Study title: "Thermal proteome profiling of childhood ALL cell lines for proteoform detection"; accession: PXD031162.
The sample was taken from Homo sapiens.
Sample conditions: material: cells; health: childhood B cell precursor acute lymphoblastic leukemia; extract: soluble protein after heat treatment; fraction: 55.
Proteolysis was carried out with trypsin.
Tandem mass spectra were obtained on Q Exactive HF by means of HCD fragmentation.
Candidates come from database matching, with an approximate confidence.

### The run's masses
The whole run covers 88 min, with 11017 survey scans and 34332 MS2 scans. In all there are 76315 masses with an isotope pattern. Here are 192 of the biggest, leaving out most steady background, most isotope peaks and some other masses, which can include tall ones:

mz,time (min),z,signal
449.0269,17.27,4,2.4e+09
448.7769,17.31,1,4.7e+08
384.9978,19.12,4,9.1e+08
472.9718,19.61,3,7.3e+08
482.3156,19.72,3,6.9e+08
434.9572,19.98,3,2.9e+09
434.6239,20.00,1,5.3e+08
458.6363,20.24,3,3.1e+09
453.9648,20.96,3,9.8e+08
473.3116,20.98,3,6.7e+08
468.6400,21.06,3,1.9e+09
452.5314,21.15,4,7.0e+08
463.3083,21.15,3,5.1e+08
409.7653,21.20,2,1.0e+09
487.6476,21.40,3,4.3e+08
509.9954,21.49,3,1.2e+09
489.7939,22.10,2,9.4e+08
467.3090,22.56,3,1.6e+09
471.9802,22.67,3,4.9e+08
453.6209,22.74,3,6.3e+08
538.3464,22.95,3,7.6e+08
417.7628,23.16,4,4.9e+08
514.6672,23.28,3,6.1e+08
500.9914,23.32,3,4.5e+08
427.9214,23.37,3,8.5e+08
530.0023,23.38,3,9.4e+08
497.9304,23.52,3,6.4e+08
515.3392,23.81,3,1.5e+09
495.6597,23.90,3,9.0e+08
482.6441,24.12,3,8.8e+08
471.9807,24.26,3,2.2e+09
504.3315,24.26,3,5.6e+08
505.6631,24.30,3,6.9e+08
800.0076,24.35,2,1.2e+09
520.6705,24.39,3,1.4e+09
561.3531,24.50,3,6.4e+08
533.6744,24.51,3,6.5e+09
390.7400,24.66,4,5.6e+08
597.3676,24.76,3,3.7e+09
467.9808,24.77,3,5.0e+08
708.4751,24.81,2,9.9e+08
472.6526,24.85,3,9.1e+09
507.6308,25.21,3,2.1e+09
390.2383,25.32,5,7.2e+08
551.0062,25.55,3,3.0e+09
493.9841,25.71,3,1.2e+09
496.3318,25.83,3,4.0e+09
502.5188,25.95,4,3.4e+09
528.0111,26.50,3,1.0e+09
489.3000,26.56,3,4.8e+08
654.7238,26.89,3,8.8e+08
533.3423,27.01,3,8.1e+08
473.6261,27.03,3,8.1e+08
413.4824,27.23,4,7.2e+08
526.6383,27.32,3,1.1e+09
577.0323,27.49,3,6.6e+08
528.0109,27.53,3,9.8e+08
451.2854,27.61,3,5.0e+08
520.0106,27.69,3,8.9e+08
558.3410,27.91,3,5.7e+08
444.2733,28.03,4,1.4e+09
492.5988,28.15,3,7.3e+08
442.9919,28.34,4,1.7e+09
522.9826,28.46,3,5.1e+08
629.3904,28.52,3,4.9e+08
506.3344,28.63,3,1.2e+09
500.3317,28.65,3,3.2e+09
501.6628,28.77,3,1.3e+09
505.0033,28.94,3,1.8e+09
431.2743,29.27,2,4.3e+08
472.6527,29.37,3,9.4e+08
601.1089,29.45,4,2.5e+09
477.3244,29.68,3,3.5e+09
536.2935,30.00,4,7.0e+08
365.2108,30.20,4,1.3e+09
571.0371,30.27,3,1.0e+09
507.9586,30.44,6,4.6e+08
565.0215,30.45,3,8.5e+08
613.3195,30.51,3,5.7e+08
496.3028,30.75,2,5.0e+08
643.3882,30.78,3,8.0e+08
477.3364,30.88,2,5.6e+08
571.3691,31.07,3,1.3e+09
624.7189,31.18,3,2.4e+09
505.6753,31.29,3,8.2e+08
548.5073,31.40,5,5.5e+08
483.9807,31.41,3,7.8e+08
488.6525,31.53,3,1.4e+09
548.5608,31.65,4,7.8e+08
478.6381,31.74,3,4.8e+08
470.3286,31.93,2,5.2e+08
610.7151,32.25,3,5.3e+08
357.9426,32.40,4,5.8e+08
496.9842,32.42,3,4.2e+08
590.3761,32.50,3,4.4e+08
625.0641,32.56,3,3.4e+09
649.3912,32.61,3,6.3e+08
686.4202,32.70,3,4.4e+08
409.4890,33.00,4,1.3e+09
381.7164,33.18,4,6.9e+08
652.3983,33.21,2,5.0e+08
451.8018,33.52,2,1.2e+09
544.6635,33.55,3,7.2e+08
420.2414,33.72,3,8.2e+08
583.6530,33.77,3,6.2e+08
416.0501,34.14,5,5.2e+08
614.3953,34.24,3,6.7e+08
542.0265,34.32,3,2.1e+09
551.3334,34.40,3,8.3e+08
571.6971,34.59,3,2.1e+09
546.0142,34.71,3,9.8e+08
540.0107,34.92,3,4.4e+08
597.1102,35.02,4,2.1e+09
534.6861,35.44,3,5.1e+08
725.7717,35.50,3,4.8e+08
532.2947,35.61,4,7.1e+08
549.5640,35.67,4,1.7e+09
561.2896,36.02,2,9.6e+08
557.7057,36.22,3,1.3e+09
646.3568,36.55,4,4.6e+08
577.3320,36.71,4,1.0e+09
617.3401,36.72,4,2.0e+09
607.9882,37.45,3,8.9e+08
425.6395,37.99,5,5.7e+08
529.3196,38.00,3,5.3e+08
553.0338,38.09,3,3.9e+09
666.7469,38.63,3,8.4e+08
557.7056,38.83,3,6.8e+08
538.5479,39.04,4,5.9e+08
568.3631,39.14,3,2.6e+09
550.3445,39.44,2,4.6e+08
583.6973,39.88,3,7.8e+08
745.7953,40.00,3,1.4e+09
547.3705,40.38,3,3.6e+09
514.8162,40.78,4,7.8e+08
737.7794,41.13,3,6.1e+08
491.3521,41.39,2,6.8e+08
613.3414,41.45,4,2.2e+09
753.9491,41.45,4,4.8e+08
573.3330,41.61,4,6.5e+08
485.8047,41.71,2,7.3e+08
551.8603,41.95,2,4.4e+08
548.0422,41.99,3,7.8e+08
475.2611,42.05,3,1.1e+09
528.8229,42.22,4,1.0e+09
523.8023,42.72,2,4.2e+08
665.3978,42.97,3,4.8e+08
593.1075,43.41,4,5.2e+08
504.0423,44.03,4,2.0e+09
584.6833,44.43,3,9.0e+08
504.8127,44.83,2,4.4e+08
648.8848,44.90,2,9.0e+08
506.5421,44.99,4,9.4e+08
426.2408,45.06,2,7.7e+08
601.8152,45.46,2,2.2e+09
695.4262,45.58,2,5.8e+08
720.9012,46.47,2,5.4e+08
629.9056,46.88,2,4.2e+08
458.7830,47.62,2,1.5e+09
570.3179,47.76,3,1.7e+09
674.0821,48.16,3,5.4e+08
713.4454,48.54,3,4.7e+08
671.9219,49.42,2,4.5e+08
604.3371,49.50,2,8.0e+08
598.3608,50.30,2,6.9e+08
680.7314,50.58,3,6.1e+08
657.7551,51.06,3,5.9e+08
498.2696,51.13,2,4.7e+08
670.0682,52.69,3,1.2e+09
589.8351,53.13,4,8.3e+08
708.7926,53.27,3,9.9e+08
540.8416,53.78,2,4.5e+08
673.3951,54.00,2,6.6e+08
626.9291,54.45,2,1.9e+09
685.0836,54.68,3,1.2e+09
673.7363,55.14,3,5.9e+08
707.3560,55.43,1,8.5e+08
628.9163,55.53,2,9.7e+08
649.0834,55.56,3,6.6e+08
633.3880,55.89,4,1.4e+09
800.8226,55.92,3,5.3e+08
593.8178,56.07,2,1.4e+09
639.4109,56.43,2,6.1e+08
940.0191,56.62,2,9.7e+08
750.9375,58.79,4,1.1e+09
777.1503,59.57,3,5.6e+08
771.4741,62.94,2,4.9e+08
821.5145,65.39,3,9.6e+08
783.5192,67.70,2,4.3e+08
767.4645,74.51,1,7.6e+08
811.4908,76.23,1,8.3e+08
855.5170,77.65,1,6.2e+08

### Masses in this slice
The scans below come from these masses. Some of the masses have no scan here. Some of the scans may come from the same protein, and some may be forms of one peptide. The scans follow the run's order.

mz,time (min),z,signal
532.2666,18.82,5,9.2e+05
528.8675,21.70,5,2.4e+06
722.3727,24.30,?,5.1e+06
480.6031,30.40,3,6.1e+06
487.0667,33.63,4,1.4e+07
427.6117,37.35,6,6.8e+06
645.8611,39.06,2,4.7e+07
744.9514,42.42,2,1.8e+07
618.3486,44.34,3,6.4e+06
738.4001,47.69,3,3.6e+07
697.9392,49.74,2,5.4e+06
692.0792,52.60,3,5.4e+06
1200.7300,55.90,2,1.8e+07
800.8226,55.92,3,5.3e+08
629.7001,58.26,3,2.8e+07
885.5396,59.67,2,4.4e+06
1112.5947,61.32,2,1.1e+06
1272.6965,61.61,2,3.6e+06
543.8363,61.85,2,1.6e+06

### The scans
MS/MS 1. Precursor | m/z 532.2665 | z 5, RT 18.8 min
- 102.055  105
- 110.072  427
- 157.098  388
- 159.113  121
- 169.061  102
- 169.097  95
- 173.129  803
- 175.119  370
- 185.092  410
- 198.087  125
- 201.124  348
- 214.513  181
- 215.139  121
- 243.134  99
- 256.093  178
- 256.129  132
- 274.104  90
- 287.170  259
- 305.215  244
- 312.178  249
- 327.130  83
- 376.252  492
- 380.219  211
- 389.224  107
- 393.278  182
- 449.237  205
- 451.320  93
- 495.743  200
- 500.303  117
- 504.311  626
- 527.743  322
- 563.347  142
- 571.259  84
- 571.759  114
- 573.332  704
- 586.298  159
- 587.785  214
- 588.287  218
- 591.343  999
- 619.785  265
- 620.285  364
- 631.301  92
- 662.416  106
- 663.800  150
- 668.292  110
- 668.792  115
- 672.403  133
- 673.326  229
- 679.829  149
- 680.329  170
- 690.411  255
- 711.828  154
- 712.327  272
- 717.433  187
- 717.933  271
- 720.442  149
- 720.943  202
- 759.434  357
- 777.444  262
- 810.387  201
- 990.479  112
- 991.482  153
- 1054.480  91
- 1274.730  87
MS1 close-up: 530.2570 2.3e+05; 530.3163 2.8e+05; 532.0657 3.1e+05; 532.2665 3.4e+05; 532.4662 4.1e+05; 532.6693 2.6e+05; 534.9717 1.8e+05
Potential peptides:
1. [TMTpro]-AQSVSLEGSAPSPSPM[Oxidation]HSHHHR selected as M+1, probability 98%
Interpreted peaks:
| m/z | ion |
|---|---|
| 102.055 | immonium E |
| 110.072 | immonium H |
| 157.098 | int PS-CO |
| 169.097 | int AP |
| 173.129 | int SL-CO |
| 175.119 | y1 |
| 185.092 | int PS |
| 201.124 | int SL |
| 215.139 | int LE-CO |
| 243.134 | int LE |
| 256.093 | int EGS-H2O |
| 256.129 | int SAP |
| 274.104 | int EGS |
| 305.215 | whole tag |
| 312.178 | y2 |
| 376.252 | b1 |
| 449.237 | y3 |
| 495.743 | y8-CH4SO^2+ |
| 504.311 | b2 |
| 527.743 | y8^2+ |
| 563.347 | a3 |
| 571.259 | y9^2+ |
| 571.759 | y9^2+ isotope |
| 573.332 | b3-H2O |
| 586.298 | y4 |
| 587.785 | y10-CH4SO^2+ |
| 588.287 | y10-CH4SO^2+ isotope |
| 591.343 | b3 |
| 619.785 | y10^2+ |
| 620.285 | y10^2+ isotope |
| 662.416 | a4 |
| 672.403 | b4-H2O |
| 673.326 | y5 |
| 679.829 | y12-CH4SO^2+ |
| 680.329 | y12-CH4SO^2+ isotope |
| 690.411 | b4 |
| 711.828 | y12^2+ |
| 712.327 | y12^2+ isotope |
| 759.434 | b5-H2O |
| 777.444 | b5 |
| 810.387 | y6 |
| 990.479 | y8-CH4SO |
| 991.482 | y8-CH4SO isotope |
| 1054.480 | y8 |

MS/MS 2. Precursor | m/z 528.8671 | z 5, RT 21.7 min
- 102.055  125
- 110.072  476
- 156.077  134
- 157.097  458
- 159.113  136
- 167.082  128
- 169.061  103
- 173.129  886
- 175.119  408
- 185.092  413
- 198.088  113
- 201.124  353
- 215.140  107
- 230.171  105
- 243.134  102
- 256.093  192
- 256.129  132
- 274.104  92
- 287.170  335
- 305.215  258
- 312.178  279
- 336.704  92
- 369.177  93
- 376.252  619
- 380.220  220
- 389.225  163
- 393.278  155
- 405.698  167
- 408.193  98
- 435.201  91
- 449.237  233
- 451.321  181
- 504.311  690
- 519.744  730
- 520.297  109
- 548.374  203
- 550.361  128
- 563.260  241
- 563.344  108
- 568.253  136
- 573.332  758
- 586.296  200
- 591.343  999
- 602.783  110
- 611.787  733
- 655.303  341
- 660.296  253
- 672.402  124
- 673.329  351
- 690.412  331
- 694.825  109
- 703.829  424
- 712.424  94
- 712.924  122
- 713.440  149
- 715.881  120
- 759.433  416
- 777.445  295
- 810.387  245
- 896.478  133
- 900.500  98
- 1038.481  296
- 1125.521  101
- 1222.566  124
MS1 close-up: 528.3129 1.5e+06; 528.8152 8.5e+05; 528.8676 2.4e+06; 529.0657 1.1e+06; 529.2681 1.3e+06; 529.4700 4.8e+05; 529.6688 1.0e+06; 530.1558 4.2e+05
Potential peptides:
1. [TMTpro]-AQSVSLEGSAPSPSPMHSHHHR, probability 99%
Interpreted peaks:
| m/z | ion |
|---|---|
| 102.055 | immonium E |
| 110.072 | immonium H |
| 157.097 | int PS-CO |
| 167.082 | int PS-H2O |
| 173.129 | int SL-CO |
| 175.119 | y1 |
| 185.092 | int PS |
| 201.124 | int SL |
| 215.140 | int LE-CO |
| 243.134 | int LE |
| 256.093 | int EGS-H2O |
| 256.129 | int SAP |
| 274.104 | int EGS |
| 305.215 | whole tag |
| 312.178 | y2 |
| 369.177 | int PSPS |
| 376.252 | b1 |
| 405.698 | y6^2+ |
| 408.193 | y10^3+ |
| 449.237 | y3 |
| 504.311 | b2 |
| 519.744 | y8^2+ |
| 563.260 | y9^2+ |
| 563.344 | a3 |
| 573.332 | b3-H2O |
| 586.296 | y4 |
| 591.343 | b3 |
| 602.783 | y10-H2O^2+ |
| 611.787 | y10^2+ |
| 655.303 | y11^2+ |
| 672.402 | b4-H2O |
| 673.329 | y5 |
| 690.412 | b4 |
| 694.825 | y12-H2O^2+ |
| 703.829 | y12^2+ |
| 759.433 | b5-H2O |
| 777.445 | b5 |
| 810.387 | y6 |
| 1038.481 | y8 |
| 1125.521 | y9 |
| 1222.566 | y10 |

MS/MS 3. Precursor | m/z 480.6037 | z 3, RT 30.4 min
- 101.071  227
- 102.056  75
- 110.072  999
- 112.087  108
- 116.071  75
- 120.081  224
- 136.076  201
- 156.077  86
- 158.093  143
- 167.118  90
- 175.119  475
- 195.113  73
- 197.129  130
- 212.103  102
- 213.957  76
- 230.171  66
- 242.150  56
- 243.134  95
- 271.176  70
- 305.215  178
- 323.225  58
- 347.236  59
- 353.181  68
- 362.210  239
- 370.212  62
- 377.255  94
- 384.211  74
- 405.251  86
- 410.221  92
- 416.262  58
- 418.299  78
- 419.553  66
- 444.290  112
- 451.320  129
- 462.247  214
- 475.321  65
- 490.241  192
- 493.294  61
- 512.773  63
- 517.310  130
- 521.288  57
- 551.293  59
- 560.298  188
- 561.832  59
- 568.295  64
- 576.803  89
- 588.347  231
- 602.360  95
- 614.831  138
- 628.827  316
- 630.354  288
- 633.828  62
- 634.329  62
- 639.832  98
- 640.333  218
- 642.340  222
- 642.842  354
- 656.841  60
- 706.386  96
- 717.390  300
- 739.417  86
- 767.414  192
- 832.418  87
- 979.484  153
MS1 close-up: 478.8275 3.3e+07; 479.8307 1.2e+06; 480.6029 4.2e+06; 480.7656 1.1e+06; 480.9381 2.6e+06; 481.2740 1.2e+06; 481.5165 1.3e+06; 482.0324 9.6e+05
Potential peptides:
1. [TMTpro]-RFDEATQLR, probability 99%
Interpreted peaks:
| m/z | ion |
|---|---|
| 101.071 | immonium Q |
| 102.056 | immonium E |
| 112.087 | immonium R-NH3 |
| 120.081 | immonium F |
| 158.093 | y1-NH3 |
| 175.119 | y1 |
| 271.176 | y2-NH3 |
| 305.215 | whole tag |
| 362.210 | b3^2+ |
| 416.262 | y3 |
| 462.247 | b5^2+ |
| 490.241 | y8^2+ |
| 512.773 | b6^2+ |
| 517.310 | y4 |
| 568.295 | b7-NH3^2+ |
| 576.803 | b7^2+ |
| 588.347 | y5 |
| 706.386 | b3-NH3 |
| 717.390 | y6 |
| 832.418 | y7 |
| 979.484 | y8 |

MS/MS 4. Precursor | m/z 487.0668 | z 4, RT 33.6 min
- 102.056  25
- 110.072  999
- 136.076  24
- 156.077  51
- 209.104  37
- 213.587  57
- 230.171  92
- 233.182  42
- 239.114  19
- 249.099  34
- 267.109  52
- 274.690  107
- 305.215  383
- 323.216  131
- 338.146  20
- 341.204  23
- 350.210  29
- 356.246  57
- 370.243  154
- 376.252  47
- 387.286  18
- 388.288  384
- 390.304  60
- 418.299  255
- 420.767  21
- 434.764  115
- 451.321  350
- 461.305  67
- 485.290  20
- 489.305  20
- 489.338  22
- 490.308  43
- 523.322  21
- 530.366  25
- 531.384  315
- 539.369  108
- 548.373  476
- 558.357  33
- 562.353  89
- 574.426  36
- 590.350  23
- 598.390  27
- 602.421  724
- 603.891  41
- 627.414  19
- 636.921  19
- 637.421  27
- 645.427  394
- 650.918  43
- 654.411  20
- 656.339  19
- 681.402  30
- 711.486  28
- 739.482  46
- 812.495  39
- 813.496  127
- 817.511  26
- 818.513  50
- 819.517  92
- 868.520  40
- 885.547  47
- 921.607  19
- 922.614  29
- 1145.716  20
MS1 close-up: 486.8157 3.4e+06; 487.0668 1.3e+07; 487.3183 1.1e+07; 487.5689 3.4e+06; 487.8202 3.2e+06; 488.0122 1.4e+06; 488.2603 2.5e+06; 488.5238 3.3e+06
Potential peptides:
1. [TMTpro]-LLAHQ[Deamidated]K[TMTpro]PPK[TMTpro], probability 99%
Interpreted peaks:
| m/z | ion |
|---|---|
| 110.072 | immonium H |
| 209.104 | int AH |
| 239.114 | int HQ[Deamidated]-CO |
| 267.109 | int HQ[Deamidated] |
| 274.690 | y2^2+ |
| 305.215 | whole tag |
| 323.216 | y3^2+ |
| 338.146 | int AHQ[Deamidated] |
| 370.243 | b4^2+ |
| 390.304 | a1 |
| 418.299 | b1 |
| 434.764 | b5^2+ |
| 451.321 | y1 |
| 530.366 | y2-H2O |
| 531.384 | b2 |
| 539.369 | y4^2+ |
| 548.373 | y2 |
| 562.353 | int Q[Deamidated]K[TMTpro] |
| 574.426 | a3 |
| 602.421 | b3 |
| 603.891 | y5^2+ |
| 627.414 | y3-H2O |
| 645.427 | y3 |
| 650.918 | b6^2+ |
| 711.486 | a4 |
| 739.482 | b4 |
| 868.520 | b5 |

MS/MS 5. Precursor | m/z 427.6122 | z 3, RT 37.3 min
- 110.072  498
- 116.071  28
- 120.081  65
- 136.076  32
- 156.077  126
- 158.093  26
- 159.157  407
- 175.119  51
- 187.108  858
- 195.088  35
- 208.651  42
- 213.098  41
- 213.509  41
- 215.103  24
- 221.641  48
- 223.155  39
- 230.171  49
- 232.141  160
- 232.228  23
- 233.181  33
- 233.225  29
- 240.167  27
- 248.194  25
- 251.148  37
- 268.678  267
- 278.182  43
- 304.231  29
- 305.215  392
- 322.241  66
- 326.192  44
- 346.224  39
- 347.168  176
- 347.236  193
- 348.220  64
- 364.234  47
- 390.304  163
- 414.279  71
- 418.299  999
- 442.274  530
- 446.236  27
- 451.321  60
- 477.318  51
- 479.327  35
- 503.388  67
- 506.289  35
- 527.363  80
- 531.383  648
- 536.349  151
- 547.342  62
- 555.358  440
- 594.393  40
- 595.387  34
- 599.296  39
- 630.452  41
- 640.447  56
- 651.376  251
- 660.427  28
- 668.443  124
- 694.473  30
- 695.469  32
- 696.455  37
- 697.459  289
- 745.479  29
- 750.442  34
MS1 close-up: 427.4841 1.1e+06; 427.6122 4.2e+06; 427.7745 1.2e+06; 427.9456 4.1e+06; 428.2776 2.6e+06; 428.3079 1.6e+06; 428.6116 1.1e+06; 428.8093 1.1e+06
Potential peptides: no confident match

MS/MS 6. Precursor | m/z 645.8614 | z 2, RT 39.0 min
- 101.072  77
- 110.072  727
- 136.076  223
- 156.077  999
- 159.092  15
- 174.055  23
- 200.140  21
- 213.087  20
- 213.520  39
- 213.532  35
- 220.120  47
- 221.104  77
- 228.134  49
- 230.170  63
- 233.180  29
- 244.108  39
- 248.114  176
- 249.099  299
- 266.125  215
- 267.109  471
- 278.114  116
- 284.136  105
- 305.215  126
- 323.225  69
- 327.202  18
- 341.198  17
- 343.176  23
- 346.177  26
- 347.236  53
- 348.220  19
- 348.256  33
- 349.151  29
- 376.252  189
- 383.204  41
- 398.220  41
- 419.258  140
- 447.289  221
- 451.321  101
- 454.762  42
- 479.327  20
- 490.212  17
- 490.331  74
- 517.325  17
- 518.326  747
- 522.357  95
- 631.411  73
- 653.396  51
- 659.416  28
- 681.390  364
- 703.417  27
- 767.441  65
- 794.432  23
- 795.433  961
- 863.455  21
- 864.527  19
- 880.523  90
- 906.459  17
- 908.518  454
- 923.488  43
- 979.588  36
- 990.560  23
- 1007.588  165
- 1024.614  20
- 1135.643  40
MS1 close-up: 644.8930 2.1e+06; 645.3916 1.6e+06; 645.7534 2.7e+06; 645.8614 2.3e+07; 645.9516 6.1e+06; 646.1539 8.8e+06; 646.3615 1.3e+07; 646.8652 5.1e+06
Potential peptides:
1. [TMTpro]-AAAYNLVQH, probability 99%
Interpreted peaks:
| m/z | ion |
|---|---|
| 101.072 | immonium Q |
| 110.072 | immonium H |
| 136.076 | immonium Y |
| 156.077 | y1 |
| 200.140 | int NL-CO |
| 228.134 | int NL |
| 266.125 | y2-H2O |
| 267.109 | y2-NH3 |
| 278.114 | int YN |
| 284.136 | y2 |
| 305.215 | whole tag |
| 327.202 | int NLV |
| 348.256 | a1 |
| 349.151 | int AYN |
| 376.252 | b1 |
| 383.204 | y3 |
| 447.289 | b2 |
| 490.331 | a3 |
| 518.326 | b3 |
| 653.396 | a4 |
| 681.390 | b4 |
| 767.441 | a5 |
| 795.433 | b5 |
| 880.523 | a6 |
| 908.518 | b6 |
| 979.588 | a7 |
| 990.560 | b7-NH3 |
| 1007.588 | b7 |
| 1135.643 | b8 |

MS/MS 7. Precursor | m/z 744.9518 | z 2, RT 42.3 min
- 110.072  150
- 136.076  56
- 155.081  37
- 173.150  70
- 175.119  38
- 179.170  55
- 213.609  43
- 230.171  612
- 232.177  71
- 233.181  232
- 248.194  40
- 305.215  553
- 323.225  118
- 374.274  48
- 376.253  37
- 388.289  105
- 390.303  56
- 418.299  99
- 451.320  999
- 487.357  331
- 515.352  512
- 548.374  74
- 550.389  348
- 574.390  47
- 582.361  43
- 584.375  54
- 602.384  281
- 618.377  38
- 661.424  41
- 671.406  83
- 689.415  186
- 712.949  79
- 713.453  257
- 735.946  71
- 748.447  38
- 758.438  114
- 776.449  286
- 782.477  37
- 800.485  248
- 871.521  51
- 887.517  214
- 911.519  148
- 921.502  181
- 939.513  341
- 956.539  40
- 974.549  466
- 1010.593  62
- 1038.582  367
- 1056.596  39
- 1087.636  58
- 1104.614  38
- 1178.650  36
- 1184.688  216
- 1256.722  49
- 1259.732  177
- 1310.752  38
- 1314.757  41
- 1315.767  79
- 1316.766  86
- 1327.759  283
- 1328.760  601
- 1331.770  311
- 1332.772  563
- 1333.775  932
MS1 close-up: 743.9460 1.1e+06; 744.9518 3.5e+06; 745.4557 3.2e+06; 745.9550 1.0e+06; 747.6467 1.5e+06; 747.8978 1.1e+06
Potential peptides:
1. [TMTpro]-PISSSYVK[TMTpro], probability 99%
Interpreted peaks:
| m/z | ion |
|---|---|
| 136.076 | immonium Y |
| 305.215 | whole tag |
| 374.274 | a1 |
| 451.320 | y1 |
| 487.357 | a2 |
| 515.352 | b2 |
| 550.389 | y2 |
| 574.390 | a3 |
| 584.375 | b3-H2O |
| 602.384 | b3 |
| 661.424 | a4 |
| 671.406 | b4-H2O |
| 689.415 | b4 |
| 713.453 | y3 |
| 735.946 | precursor-H2O^2+ |
| 758.438 | b5-H2O |
| 776.449 | b5 |
| 782.477 | y4-H2O |
| 800.485 | y4 |
| 887.517 | y5 |
| 911.519 | a6 |
| 921.502 | b6-H2O |
| 939.513 | b6 |
| 956.539 | y6-H2O |
| 974.549 | y6 |
| 1010.593 | a7 |
| 1038.582 | b7 |
| 1087.636 | y7 |

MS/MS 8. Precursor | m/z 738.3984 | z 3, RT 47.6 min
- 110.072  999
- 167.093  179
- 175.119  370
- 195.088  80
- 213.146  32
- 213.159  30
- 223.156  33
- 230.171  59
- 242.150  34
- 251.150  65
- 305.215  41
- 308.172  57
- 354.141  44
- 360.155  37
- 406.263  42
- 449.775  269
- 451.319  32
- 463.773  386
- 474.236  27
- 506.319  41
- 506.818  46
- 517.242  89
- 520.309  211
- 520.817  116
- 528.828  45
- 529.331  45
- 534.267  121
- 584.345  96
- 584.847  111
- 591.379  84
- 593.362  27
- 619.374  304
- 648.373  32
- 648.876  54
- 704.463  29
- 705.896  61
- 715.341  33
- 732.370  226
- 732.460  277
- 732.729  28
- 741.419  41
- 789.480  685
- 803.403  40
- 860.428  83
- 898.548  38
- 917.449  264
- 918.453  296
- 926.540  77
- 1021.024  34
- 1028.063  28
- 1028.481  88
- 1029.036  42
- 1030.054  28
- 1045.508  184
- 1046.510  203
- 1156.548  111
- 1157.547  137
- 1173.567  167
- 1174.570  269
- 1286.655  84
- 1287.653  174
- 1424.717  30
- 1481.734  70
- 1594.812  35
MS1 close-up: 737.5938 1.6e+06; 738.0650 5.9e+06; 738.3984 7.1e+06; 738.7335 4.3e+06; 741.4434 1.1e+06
Potential peptides:
1. [TMTpro]-TNVLGHLQQGGAPTPFDR selected as M+1, probability 90%
Interpreted peaks:
| m/z | ion |
|---|---|
| 110.072 | immonium H |
| 167.093 | int GH-CO |
| 175.119 | y1 |
| 195.088 | int GH |
| 213.159 | int VL |
| 223.156 | int HL-CO |
| 242.150 | int LQ |
| 251.150 | int HL |
| 305.215 | whole tag |
| 308.172 | int LGH |
| 360.155 | int PFD |
| 406.263 | b1 |
| 463.773 | b6^2+ |
| 517.242 | y4-NH3 |
| 520.309 | b2 |
| 534.267 | y4 |
| 584.345 | b8^2+ |
| 584.847 | b8^2+ isotope |
| 591.379 | a3 |
| 619.374 | b3 |
| 648.373 | b9^2+ |
| 648.876 | b9^2+ isotope |
| 704.463 | a4 |
| 715.341 | y6-NH3 |
| 732.370 | y6 |
| 732.460 | b4 |
| 789.480 | b5 |
| 803.403 | y7 |
| 860.428 | y8 |
| 898.548 | a6 |
| 917.449 | y9 |
| 918.453 | y9 isotope |
| 926.540 | b6 |
| 1028.481 | y10-NH3 |
| 1045.508 | y10 |
| 1046.510 | y10 isotope |
| 1156.548 | y11-NH3 |
| 1157.547 | y11-NH3 isotope |
| 1173.567 | y11 |
| 1174.570 | y11 isotope |
| 1286.655 | y12 |
| 1287.653 | y12 isotope |

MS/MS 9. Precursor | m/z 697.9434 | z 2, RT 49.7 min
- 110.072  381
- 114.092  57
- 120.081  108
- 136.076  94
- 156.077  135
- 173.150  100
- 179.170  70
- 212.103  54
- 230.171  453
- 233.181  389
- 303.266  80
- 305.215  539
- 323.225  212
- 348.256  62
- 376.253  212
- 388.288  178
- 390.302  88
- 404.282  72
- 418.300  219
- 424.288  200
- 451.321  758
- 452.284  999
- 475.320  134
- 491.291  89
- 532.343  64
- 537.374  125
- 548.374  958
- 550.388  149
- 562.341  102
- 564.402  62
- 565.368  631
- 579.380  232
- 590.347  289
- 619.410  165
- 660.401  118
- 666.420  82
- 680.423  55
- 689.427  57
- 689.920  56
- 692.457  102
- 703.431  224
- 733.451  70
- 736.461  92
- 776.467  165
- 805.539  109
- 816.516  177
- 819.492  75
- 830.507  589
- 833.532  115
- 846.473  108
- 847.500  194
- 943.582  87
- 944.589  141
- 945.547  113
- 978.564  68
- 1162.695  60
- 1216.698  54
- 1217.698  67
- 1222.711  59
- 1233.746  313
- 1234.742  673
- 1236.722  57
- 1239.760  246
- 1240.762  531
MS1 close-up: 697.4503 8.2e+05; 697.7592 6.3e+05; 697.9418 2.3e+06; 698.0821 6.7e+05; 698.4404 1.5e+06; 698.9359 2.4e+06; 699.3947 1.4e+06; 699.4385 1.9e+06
Potential peptides:
1. [TMTpro]-FLPNAPK[TMTpro], probability 85%
Interpreted peaks:
| m/z | ion |
|---|---|
| 120.081 | immonium F |
| 305.215 | whole tag |
| 424.288 | a1 |
| 451.321 | y1 |
| 452.284 | b1 |
| 537.374 | a2 |
| 548.374 | y2 |
| 565.368 | b2 |
| 619.410 | y3 |
| 689.427 | precursor-NH3^2+ |
| 733.451 | y4 |
| 776.467 | b4 |
| 830.507 | y5 |
| 847.500 | b5 |

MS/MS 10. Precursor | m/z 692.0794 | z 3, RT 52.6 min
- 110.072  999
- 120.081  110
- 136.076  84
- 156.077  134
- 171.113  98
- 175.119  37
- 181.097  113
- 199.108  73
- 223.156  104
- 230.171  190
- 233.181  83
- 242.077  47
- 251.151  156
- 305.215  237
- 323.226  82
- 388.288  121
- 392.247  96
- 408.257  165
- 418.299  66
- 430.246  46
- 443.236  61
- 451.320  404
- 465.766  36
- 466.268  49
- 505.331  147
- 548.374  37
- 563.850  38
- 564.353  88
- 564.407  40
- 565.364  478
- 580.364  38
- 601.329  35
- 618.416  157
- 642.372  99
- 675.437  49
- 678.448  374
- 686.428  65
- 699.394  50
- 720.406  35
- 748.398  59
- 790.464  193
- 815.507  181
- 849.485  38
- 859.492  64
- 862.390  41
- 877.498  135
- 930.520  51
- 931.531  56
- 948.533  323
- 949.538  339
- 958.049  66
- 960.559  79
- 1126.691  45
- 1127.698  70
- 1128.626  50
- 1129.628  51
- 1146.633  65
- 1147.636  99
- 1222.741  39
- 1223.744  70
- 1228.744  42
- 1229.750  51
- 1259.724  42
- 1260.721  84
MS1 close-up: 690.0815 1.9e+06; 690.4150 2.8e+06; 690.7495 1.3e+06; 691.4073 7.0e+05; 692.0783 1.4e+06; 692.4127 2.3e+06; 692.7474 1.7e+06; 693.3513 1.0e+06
Potential peptides:
1. [TMTpro]-SLLGDSAPTLHLNK[TMTpro], probability 99%
Interpreted peaks:
| m/z | ion |
|---|---|
| 110.072 | immonium H |
| 171.113 | int LG |
| 181.097 | int PT-H2O |
| 199.108 | int PT |
| 223.156 | int LH-CO |
| 251.151 | int LH |
| 305.215 | whole tag |
| 392.247 | b1 |
| 408.257 | y4^2+ |
| 451.320 | y1 |
| 505.331 | b2 |
| 563.850 | y7^2+ |
| 565.364 | y2 |
| 618.416 | b3 |
| 675.437 | b4 |
| 678.448 | y3 |
| 790.464 | b5 |
| 815.507 | y4 |
| 859.492 | b6-H2O |
| 877.498 | b6 |
| 930.520 | b7-H2O |
| 931.531 | b7-H2O isotope |
| 948.533 | b7 |
| 949.538 | b7 isotope |
| 1126.691 | y7 |
| 1128.626 | b9-H2O |
| 1129.628 | b9-H2O isotope |
| 1146.633 | b9 |
| 1259.724 | b10 |

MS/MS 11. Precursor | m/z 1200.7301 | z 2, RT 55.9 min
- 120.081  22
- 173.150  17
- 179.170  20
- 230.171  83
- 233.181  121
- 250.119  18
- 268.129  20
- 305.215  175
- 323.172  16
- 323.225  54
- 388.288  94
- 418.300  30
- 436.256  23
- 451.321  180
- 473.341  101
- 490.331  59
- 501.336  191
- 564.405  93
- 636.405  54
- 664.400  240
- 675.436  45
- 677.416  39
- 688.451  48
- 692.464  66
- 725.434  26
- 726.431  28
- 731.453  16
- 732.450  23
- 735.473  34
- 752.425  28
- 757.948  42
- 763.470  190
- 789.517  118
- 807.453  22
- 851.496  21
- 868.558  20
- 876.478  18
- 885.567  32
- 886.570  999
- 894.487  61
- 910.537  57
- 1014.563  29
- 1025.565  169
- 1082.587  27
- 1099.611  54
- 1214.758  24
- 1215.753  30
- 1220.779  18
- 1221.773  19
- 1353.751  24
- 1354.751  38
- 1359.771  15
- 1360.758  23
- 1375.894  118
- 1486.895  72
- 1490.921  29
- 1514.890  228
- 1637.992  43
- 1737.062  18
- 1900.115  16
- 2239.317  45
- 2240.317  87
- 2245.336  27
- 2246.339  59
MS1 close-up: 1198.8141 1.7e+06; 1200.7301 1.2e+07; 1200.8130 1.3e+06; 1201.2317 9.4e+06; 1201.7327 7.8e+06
Potential peptides:
1. [TMTpro]-PVYVFDGK[TMTpro]PPQLK[TMTpro], probability 99%
Interpreted peaks:
| m/z | ion |
|---|---|
| 120.081 | immonium F |
| 305.215 | whole tag |
| 323.172 | int PPQ |
| 436.256 | int PPQL |
| 451.321 | y1 |
| 473.341 | a2 |
| 490.331 | int GK[TMTpro] |
| 501.336 | b2 |
| 564.405 | y2 |
| 636.405 | a3 |
| 664.400 | b3 |
| 675.436 | y3-NH3 |
| 688.451 | y7^2+ |
| 692.464 | y3 |
| 735.473 | a4 |
| 752.425 | int FDGK[TMTpro] |
| 757.948 | b8^2+ |
| 763.470 | b4 |
| 789.517 | y4 |
| 886.570 | y5 |
| 910.537 | b5 |
| 1025.565 | b6 |
| 1082.587 | b7 |
| 1375.894 | y7 |
| 1486.895 | a8 |
| 1490.921 | y8 |
| 1514.890 | b8 |
| 1637.992 | y9 |
| 1737.062 | y10 |
| 1900.115 | y11 |

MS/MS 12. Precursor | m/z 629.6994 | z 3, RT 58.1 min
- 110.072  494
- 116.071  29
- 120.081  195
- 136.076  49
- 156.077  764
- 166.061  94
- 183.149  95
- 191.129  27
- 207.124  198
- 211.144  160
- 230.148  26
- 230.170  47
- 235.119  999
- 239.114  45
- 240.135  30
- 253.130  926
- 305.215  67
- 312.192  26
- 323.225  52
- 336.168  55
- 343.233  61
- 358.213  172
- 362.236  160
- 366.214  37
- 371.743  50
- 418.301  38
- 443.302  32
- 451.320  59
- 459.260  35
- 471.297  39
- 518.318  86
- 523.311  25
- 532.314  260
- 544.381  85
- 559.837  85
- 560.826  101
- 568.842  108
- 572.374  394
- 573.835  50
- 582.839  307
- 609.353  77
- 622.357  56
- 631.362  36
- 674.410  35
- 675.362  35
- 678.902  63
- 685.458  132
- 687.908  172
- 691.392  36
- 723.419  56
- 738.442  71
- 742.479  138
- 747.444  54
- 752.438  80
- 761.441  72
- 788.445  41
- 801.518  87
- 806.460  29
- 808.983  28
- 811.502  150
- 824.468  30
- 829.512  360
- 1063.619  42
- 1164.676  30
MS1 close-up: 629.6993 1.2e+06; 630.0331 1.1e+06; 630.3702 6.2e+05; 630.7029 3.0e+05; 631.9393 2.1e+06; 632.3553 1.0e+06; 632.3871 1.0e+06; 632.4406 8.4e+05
Potential peptides:
1. [TMTpro]-GPILGSPHTPLFLPH, probability 99%
Interpreted peaks:
| m/z | ion |
|---|---|
| 110.072 | immonium H |
| 120.081 | immonium F |
| 156.077 | y1 |
| 183.149 | int PI-CO |
| 211.144 | int PI |
| 235.119 | y2-H2O |
| 239.114 | int HT |
| 253.130 | y2 |
| 305.215 | whole tag |
| 312.192 | int TPL |
| 336.168 | int PHT |
| 358.213 | int PLF |
| 362.236 | b1 |
| 366.214 | y3 |
| 459.260 | int TPLF |
| 471.297 | int PLFL |
| 523.311 | b8-H2O^2+ |
| 532.314 | b8^2+ |
| 544.381 | a3 |
| 572.374 | b3 |
| 573.835 | b9-H2O^2+ |
| 582.839 | b9^2+ |
| 622.357 | b10-H2O^2+ |
| 631.362 | b10^2+ |
| 678.902 | b11-H2O^2+ |
| 685.458 | b4 |
| 687.908 | b11^2+ |
| 723.419 | y6 |
| 742.479 | b5 |
| 752.438 | b12-H2O^2+ |
| 761.441 | b12^2+ |
| 801.518 | a6 |
| 806.460 | y7-H2O |
| 808.983 | b13-H2O^2+ |
| 811.502 | b6-H2O |
| 824.468 | y7 |
| 829.512 | b6 |
| 1063.619 | b8 |
| 1164.676 | b9 |

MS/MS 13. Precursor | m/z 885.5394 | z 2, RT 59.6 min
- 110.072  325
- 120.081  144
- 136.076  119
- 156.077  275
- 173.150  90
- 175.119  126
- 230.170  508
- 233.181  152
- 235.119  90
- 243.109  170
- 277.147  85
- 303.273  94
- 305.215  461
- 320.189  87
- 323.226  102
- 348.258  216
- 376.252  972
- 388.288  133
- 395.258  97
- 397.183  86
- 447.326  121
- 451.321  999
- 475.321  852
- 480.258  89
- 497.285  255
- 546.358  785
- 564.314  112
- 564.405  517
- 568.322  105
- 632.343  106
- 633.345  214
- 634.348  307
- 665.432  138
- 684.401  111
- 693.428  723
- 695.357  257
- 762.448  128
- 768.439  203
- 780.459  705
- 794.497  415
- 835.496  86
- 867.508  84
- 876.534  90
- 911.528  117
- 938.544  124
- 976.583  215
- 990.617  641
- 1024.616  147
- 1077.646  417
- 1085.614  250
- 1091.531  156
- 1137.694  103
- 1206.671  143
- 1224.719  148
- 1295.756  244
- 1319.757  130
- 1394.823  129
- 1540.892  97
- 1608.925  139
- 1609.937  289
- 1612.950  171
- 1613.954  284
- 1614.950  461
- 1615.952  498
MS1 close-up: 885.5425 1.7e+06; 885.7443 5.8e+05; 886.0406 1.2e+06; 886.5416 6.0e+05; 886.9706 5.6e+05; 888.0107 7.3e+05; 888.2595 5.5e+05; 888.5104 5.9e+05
Potential peptides:
1. [TMTpro]-AVAFSPVTELK[TMTpro], probability 99%
Interpreted peaks:
| m/z | ion |
|---|---|
| 120.081 | immonium F |
| 305.215 | whole tag |
| 348.258 | a1 |
| 376.252 | b1 |
| 447.326 | a2 |
| 451.321 | y1 |
| 475.321 | b2 |
| 546.358 | b3 |
| 564.405 | y2 |
| 665.432 | a4 |
| 693.428 | b4 |
| 762.448 | b5-H2O |
| 780.459 | b5 |
| 794.497 | y4 |
| 876.534 | precursor-H2O^2+ |
| 976.583 | b7 |
| 990.617 | y6 |
| 1206.671 | b9 |
| 1224.719 | y8 |
| 1295.756 | y9 |
| 1319.757 | b10 |
| 1394.823 | y10 |

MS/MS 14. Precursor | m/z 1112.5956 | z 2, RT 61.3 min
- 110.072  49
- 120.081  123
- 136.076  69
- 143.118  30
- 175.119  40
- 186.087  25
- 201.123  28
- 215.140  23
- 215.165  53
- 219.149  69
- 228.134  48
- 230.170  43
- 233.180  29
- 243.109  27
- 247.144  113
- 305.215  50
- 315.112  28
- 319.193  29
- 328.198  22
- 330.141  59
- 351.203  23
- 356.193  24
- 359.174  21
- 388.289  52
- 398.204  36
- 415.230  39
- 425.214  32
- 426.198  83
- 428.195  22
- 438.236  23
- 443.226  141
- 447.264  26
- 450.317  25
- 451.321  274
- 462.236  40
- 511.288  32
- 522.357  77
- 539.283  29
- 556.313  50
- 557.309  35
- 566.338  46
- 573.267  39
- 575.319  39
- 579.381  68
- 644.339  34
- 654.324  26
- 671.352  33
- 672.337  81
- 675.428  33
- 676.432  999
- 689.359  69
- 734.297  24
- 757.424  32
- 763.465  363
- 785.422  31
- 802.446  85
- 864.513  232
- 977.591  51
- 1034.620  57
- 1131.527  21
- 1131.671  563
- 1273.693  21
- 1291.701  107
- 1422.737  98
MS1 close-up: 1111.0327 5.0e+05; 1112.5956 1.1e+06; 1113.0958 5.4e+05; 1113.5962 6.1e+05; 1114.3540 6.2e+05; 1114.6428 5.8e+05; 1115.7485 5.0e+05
Potential peptides:
1. FVLSGANIMC[Carbamidomethyl]PGLTSPGAK[TMTpro], probability 99%
Interpreted peaks:
| m/z | ion |
|---|---|
| 120.081 | immonium F |
| 186.087 | int AN |
| 201.123 | int LS |
| 215.140 | int LT |
| 219.149 | a2 |
| 228.134 | int NI |
| 243.109 | int GAN |
| 247.144 | b2 |
| 305.215 | whole tag |
| 315.112 | int C[Carbamidomethyl]PG |
| 330.141 | int SGAN |
| 356.193 | int GANI |
| 359.174 | int NIM |
| 428.195 | int C[Carbamidomethyl]PGL |
| 447.264 | b4 |
| 451.321 | y1 |
| 522.357 | y2 |
| 557.309 | b6-H2O |
| 566.338 | y9^2+ |
| 575.319 | b6 |
| 579.381 | y3 |
| 671.352 | b7-H2O |
| 672.337 | b7-NH3 |
| 676.432 | y4 |
| 689.359 | b7 |
| 763.465 | y5 |
| 785.422 | b8-NH3 |
| 802.446 | b8 |
| 864.513 | y6 |
| 977.591 | y7 |
| 1034.620 | y8 |
| 1131.671 | y9 |
| 1273.693 | y10-H2O |
| 1291.701 | y10 |
| 1422.737 | y11 |

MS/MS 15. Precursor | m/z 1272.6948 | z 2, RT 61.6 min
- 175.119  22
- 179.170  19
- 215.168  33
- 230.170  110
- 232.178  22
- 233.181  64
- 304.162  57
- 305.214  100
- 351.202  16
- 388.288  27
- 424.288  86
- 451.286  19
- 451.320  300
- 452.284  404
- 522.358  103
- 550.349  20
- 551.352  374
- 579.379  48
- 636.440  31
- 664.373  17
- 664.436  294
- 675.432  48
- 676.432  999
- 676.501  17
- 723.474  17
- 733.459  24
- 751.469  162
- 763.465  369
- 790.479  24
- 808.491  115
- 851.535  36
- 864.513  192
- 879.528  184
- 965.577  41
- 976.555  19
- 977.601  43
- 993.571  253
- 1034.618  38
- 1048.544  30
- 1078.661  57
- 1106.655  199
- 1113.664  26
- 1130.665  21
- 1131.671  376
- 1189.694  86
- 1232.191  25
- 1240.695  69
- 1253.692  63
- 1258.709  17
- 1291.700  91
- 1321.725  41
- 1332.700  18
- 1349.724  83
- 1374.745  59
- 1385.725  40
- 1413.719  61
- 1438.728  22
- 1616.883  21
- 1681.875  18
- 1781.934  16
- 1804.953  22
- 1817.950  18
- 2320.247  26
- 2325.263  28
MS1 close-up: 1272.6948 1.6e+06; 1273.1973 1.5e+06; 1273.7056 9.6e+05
Relative to scan 14, the neutral mass is about 320.20 Da heavier. The peaks in common include scan 14's y3, y4, y5, y6, y7, y8, y9 and y10.
Potential peptides:
1. [TMTpro]-FVLSGANIM[Oxidation]C[Carbamidomethyl]PGLTSPGAK[TMTpro], probability 99%
Interpreted peaks:
| m/z | ion |
|---|---|
| 305.214 | whole tag |
| 424.288 | a1 |
| 451.320 | y1 |
| 452.284 | b1 |
| 522.358 | y2 |
| 551.352 | b2 |
| 579.379 | y3 |
| 636.440 | a3 |
| 664.436 | b3 |
| 676.432 | y4 |
| 723.474 | a4 |
| 733.459 | b4-H2O |
| 751.469 | b4 |
| 763.465 | y5 |
| 790.479 | b5-H2O |
| 808.491 | b5 |
| 851.535 | a6 |
| 864.513 | y6 |
| 879.528 | b6 |
| 965.577 | a7 |
| 977.601 | y7 |
| 993.571 | b7 |
| 1034.618 | y8 |
| 1078.661 | a8 |
| 1106.655 | b8 |
| 1113.664 | y9-H2O |
| 1131.671 | y9 |
| 1189.694 | b9-CH4SO |
| 1240.695 | precursor-CH4SO^2+ |
| 1253.692 | b9 |
| 1291.700 | y10 |
| 1349.724 | b10-CH4SO |
| 1374.745 | y11-CH4SO |
| 1385.725 | a10 |
| 1413.719 | b10 |
| 1438.728 | y11 |
| 1616.883 | b13-CH4SO |
| 1781.934 | b14 |
| 1804.953 | b15-CH4SO |

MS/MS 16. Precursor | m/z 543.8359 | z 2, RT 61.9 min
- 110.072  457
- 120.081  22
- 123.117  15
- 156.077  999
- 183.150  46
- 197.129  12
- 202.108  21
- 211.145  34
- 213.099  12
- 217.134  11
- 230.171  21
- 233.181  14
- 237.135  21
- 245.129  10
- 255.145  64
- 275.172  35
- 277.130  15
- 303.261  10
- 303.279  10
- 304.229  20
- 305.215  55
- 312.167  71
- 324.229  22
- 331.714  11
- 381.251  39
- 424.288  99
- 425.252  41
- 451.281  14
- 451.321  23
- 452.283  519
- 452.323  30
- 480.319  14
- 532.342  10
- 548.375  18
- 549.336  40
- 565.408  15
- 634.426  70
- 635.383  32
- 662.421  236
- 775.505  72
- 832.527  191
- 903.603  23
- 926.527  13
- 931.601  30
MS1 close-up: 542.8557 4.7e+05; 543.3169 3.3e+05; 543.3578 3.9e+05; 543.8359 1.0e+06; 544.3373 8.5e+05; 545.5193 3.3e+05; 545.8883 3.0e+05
Potential peptides:
1. [TMTpro]-FPILGVH, probability 99%
Interpreted peaks:
| m/z | ion |
|---|---|
| 110.072 | immonium H |
| 120.081 | immonium F |
| 156.077 | y1 |
| 183.150 | int PI-CO |
| 211.145 | int PI |
| 237.135 | y2-H2O |
| 255.145 | y2 |
| 305.215 | whole tag |
| 312.167 | y3 |
| 324.229 | int PIL |
| 381.251 | int PILG |
| 424.288 | a1 |
| 425.252 | y4 |
| 452.283 | b1 |
| 480.319 | int PILGV |
| 549.336 | b2 |
| 634.426 | a3 |
| 635.383 | y6 |
| 662.421 | b3 |
| 775.505 | b4 |
| 832.527 | b5 |
| 903.603 | a6 |
| 931.601 | b6 |

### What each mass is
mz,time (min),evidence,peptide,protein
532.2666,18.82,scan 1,[TMTpro]-AQSVSLEGSAPSPSPM[Oxidation]HSHHHR selected as M+1,RASGRP2
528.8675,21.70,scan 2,[TMTpro]-AQSVSLEGSAPSPSPMHSHHHR,RASGRP2
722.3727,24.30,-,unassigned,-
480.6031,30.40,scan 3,[TMTpro]-RFDEATQLR,PFKL
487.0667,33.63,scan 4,[TMTpro]-LLAHQ[Deamidated]K[TMTpro]PPK[TMTpro],PFKL
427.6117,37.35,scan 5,unassigned,-
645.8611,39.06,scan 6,[TMTpro]-AAAYNLVQH,PFKL
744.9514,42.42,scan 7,[TMTpro]-PISSSYVK[TMTpro],PFKL
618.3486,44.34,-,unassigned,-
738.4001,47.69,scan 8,[TMTpro]-TNVLGHLQQGGAPTPFDR selected as M+1,PFKL
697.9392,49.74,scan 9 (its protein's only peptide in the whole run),[TMTpro]-FLPNAPK[TMTpro],DDX1 (rests on one peptide)
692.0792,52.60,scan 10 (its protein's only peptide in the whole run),[TMTpro]-SLLGDSAPTLHLNK[TMTpro],AGFG1 (rests on one peptide)
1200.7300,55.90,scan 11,[TMTpro]-PVYVFDGK[TMTpro]PPQLK[TMTpro],FEN1
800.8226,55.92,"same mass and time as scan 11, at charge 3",[TMTpro]-PVYVFDGK[TMTpro]PPQLK[TMTpro],FEN1
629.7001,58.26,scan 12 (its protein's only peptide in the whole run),[TMTpro]-GPILGSPHTPLFLPH,HDAC7 (rests on one peptide)
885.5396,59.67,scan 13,[TMTpro]-AVAFSPVTELK[TMTpro],PFKL
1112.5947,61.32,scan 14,FVLSGANIMC[Carbamidomethyl]PGLTSPGAK[TMTpro],MCTS1 (or a close relative)
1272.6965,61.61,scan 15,[TMTpro]-FVLSGANIM[Oxidation]C[Carbamidomethyl]PGLTSPGAK[TMTpro],MCTS1 (or a close relative)
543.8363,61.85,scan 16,[TMTpro]-FPILGVH,RASGRP2

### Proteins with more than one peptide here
- Scans 1, 2 and 16: 2 peptides of RAS guanyl-releasing protein 2 (RASGRP2, Q7LDG7). These scans cover residues 301-307 and 552-573 of its 609 residues.
- Scans 3, 4, 6, 7, 8 and 13: 6 peptides of ATP-dependent 6-phosphofructokinase, liver type (PFKL, P17858). These scans cover residues 100-108, 273-280, 366-374, 387-395, 655-672 and 716-726 of its 780 residues.